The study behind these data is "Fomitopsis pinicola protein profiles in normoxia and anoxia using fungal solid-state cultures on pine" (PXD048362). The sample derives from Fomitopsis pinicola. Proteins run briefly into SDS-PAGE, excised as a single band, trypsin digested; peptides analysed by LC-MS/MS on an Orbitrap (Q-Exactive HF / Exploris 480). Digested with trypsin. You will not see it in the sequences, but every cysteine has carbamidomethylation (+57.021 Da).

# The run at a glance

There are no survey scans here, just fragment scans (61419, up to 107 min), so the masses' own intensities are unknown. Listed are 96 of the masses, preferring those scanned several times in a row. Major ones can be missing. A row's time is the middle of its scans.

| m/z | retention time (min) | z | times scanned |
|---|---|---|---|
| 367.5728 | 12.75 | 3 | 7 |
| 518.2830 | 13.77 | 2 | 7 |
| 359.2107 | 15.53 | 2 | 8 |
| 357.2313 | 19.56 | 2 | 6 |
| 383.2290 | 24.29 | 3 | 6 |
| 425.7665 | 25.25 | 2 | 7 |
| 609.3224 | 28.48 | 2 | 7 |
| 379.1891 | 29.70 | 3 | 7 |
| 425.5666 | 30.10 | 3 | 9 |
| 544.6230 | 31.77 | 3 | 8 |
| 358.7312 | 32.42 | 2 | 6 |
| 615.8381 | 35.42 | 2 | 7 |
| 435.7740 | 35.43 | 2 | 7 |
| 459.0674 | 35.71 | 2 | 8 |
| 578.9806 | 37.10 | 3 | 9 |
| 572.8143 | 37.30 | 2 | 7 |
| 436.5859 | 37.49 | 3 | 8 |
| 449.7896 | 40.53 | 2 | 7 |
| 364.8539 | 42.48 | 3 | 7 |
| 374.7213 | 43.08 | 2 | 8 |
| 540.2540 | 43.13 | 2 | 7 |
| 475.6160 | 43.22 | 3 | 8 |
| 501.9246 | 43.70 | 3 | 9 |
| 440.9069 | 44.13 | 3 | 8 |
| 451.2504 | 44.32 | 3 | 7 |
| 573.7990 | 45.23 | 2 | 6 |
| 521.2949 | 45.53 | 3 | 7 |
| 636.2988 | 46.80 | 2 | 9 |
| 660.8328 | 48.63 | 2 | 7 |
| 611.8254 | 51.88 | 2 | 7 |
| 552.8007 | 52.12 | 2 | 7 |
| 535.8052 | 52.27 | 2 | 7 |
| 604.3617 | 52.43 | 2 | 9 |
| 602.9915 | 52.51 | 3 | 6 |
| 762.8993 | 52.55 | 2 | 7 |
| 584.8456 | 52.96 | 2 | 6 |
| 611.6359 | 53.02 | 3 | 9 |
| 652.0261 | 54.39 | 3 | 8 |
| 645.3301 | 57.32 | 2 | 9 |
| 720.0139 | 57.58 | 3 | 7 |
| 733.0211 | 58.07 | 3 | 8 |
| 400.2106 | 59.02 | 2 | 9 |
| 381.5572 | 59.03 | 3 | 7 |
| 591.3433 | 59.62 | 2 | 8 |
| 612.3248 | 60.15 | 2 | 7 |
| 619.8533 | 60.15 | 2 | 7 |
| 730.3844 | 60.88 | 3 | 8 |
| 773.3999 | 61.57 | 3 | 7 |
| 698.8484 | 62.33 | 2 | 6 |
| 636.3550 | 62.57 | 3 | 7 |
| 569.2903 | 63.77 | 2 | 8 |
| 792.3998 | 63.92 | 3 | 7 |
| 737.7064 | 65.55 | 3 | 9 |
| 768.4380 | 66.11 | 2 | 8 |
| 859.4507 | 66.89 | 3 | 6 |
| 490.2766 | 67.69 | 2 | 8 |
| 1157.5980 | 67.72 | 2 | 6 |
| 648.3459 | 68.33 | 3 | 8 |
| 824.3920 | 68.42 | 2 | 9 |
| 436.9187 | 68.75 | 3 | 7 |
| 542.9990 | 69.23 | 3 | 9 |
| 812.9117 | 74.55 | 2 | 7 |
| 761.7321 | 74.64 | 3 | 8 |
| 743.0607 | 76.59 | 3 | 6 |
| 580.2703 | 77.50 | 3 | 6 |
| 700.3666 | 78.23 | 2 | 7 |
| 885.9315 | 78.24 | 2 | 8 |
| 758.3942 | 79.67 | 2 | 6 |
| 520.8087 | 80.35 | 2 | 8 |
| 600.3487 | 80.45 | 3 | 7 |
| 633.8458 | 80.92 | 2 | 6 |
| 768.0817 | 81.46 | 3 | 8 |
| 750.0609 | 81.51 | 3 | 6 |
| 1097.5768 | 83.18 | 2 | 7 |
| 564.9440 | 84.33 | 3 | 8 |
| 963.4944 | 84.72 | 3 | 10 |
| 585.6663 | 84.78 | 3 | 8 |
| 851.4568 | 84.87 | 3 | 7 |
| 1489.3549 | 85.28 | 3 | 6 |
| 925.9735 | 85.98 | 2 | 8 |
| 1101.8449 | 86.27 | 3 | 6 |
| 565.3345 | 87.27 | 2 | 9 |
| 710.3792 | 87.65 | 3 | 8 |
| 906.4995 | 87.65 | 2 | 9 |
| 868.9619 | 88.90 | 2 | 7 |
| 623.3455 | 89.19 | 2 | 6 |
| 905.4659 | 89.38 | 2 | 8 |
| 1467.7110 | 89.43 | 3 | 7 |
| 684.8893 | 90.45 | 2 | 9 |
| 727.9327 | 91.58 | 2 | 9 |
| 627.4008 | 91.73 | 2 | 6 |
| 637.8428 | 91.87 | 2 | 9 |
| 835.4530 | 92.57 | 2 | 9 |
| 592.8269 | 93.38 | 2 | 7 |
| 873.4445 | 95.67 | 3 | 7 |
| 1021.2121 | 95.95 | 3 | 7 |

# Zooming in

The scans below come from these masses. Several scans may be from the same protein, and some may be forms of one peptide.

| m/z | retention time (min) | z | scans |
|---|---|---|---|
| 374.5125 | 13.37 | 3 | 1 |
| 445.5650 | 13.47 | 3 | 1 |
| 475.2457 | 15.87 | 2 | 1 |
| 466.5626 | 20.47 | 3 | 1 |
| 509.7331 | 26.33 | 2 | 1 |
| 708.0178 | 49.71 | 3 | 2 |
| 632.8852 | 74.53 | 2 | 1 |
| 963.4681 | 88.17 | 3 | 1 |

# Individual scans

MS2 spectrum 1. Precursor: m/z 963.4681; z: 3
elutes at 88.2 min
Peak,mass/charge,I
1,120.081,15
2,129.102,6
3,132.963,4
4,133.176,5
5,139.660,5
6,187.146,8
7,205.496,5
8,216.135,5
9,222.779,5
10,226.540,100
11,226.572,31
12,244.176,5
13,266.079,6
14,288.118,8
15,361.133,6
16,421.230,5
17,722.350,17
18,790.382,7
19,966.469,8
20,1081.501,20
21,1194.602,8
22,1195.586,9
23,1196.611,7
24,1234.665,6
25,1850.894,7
Peptide candidates:
* ESAFSTSISKPETDLTIDMLTSNSWK - tentative, 60%
Source protein: phenylalanine--tRNA ligase (FOMPIDRAFT_1026494, S8DIW0, Fomitopsis schrenkii), if the peptide is right
Peaks accounted for:
* 120.081 = immonium F
* 129.102 = y1-18
* 288.118 = b3
* 722.350 = y6
* 966.469 = y8
* 1081.501 = y9
* 1194.602 = y10
* 1850.894 = y16

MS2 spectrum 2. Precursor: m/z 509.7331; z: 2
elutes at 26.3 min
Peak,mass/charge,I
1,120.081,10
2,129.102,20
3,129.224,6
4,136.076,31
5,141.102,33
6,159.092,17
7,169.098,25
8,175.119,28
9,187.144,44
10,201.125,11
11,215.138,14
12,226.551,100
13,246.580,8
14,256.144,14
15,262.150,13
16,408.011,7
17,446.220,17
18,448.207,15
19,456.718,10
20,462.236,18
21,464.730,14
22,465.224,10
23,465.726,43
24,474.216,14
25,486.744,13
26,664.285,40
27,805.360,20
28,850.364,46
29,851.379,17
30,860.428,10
Peptide candidates:
* APWSDAESR - firm, 99%
Source protein: phenylalanine--tRNA ligase (FOMPIDRAFT_1026494, S8DIW0, Fomitopsis schrenkii)
Peaks accounted for:
* 141.102 = a2
* 159.092 = immonium W
* 169.098 = b2
* 175.119 = y1
* 262.150 = y2
* 462.236 = y4
* 474.216 = y8^2
* 664.285 = y6
* 850.364 = y7

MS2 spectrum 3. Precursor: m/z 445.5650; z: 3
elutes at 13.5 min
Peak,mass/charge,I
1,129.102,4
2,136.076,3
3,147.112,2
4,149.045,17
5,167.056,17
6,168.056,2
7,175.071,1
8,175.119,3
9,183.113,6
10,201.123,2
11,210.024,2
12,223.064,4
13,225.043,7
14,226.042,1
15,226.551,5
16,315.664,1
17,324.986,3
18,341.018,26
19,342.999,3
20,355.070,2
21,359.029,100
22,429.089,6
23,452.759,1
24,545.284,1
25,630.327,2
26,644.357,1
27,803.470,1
Peptide candidates:
* EVDSTGTLKAGEK - good, 90%
Source protein: phenylalanine--tRNA ligase (FOMPIDRAFT_1026494, S8DIW0, Fomitopsis schrenkii)
Peaks accounted for:
* 129.102 = y1-18
* 147.112 = y1
* 201.123 = a2
* 452.759 = y9^2
* 545.284 = y11-17^2
* 803.470 = y8

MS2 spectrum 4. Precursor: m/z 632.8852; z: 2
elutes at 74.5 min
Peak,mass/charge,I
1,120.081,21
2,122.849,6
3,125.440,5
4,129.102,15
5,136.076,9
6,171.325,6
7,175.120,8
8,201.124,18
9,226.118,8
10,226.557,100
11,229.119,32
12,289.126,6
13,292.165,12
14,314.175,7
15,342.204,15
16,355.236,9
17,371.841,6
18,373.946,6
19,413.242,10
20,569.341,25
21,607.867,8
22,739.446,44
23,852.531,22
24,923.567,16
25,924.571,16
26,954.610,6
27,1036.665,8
Peptide candidates:
* VELALGLPVTPR - fair, 75%
Peaks accounted for:
* 175.120 = y1
* 201.124 = a2
* 229.119 = b2
* 314.175 = int ELA
* 342.204 = b3
* 355.236 = int LALG
* 413.242 = b4
* 569.341 = y5
* 739.446 = y7
* 852.531 = y8
* 923.567 = y9
* 924.571 = y9+i
* 1036.665 = y10

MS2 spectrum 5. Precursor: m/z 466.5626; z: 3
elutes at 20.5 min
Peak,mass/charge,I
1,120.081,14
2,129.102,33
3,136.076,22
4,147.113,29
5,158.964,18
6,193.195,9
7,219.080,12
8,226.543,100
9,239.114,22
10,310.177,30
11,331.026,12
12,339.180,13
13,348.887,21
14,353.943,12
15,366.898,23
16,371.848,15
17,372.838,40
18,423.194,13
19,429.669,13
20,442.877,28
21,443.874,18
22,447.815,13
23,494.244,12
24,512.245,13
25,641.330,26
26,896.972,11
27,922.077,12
Peptide candidates:
* THTTASSASMLYK - good, 90%
Source protein: phenylalanine--tRNA ligase (FOMPIDRAFT_1026494, S8DIW0, Fomitopsis schrenkii)
Peaks accounted for:
* 129.102 = y1-18
* 136.076 = immonium Y
* 147.113 = y1
* 239.114 = b2
* 310.177 = y2
* 512.245 = b5
* 641.330 = y5

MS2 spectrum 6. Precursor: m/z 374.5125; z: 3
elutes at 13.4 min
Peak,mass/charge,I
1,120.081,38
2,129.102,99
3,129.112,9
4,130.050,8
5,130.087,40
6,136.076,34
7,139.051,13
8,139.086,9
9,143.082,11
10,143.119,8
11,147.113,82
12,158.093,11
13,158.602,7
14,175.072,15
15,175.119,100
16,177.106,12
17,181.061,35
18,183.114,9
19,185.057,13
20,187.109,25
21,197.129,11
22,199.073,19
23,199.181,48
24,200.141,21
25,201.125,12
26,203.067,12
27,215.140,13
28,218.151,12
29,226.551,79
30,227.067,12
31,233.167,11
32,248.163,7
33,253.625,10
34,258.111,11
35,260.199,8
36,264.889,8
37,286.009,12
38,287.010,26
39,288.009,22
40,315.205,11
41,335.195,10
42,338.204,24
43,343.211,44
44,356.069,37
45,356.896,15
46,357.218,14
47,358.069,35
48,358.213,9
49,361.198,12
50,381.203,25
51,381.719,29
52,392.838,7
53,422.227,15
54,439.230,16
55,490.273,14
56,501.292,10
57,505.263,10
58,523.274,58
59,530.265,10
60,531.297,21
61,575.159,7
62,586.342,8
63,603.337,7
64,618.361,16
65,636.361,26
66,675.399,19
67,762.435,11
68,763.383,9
Peptide candidates:
* EDDSGFRPAK - firm, 99%
Source protein: phenylalanine--tRNA ligase (FOMPIDRAFT_1026494, S8DIW0, Fomitopsis schrenkii)
Peaks accounted for:
* 120.081 = immonium F
* 129.102 = y1-18
* 130.087 = y1-17
* 147.113 = y1
* 200.141 = y2-18
* 201.125 = y2-17
* 218.151 = y2
* 227.067 = b2-18
* 315.205 = y3
* 338.204 = y6^2
* 361.198 = int GFR
* 381.719 = y7^2
* 439.230 = y8^2
* 675.399 = y6
* 762.435 = y7

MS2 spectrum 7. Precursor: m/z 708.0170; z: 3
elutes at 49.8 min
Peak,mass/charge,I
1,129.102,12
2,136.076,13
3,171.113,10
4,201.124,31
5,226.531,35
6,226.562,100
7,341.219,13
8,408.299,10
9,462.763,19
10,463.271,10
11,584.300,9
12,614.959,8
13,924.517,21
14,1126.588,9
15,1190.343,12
Peptide candidates:
* EVQDTFYLSDPAESKAPPK - tentative, 60%
Source protein: phenylalanine--tRNA ligase (FOMPIDRAFT_1026494, S8DIW0, Fomitopsis schrenkii), if the peptide is right
Peaks accounted for:
* 129.102 = y1-18
* 136.076 = immonium Y
* 171.113 = y3^2
* 201.124 = a2
* 341.219 = y3
* 462.763 = y9^2
* 924.517 = y9
* 1126.588 = y11

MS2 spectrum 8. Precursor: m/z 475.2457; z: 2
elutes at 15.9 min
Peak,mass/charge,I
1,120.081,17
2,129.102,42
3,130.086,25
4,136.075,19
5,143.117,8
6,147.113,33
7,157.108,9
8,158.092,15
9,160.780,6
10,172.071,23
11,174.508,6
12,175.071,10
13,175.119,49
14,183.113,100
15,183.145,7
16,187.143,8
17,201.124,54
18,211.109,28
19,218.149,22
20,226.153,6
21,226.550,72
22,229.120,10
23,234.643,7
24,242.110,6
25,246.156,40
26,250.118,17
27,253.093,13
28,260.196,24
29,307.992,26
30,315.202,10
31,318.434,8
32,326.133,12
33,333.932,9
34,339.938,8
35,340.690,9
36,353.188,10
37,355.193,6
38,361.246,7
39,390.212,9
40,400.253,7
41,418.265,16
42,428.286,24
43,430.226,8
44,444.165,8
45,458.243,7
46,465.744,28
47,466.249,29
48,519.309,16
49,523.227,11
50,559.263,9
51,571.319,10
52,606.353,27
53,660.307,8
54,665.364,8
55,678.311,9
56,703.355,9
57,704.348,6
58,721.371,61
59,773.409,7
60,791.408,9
Peptide candidates:
* EVDSTGTLK - firm, 99%
Source protein: phenylalanine--tRNA ligase (FOMPIDRAFT_1026494, S8DIW0, Fomitopsis schrenkii)
Peaks accounted for:
* 129.102 = y1-18
* 130.086 = y1-17
* 147.113 = y1
* 201.124 = a2
* 211.109 = b2-18
* 229.120 = b2
* 260.196 = y2
* 326.133 = b3-18
* 361.246 = y3
* 400.253 = y4-18
* 418.265 = y4
* 466.249 = precursor-18^2
* 519.309 = y5
* 606.353 = y6
* 703.355 = y7-18
* 704.348 = y7-17
* 721.371 = y7

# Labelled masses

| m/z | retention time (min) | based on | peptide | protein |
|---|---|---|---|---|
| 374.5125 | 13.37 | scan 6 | EDDSGFRPAK | phenylalanine--tRNA ligase (S8DIW0) |
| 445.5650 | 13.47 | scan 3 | EVDSTGTLKAGEK | phenylalanine--tRNA ligase (S8DIW0) |
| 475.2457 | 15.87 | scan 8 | EVDSTGTLK | phenylalanine--tRNA ligase (S8DIW0) |
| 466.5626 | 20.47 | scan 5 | THTTASSASMLYK | phenylalanine--tRNA ligase (S8DIW0) |
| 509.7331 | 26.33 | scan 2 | APWSDAESR | phenylalanine--tRNA ligase (S8DIW0) |
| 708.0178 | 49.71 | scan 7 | EVQDTFYLSDPAESKAPPK (uncertain) | phenylalanine--tRNA ligase (S8DIW0), if the peptide is right |
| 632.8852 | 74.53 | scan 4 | VELALGLPVTPR (uncertain) | - |
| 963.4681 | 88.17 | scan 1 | ESAFSTSISKPETDLTIDMLTSNSWK (uncertain) | phenylalanine--tRNA ligase (S8DIW0), if the peptide is right |

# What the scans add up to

- Scans 2, 3, 5, 6 and 8: 5 peptides of phenylalanine--tRNA ligase (FOMPIDRAFT_1026494, S8DIW0, Fomitopsis schrenkii). These scans cover residues 149-161, 319-327, 333-345 and 374-383 of its 529 residues. Scans 1 and 7 may belong here too.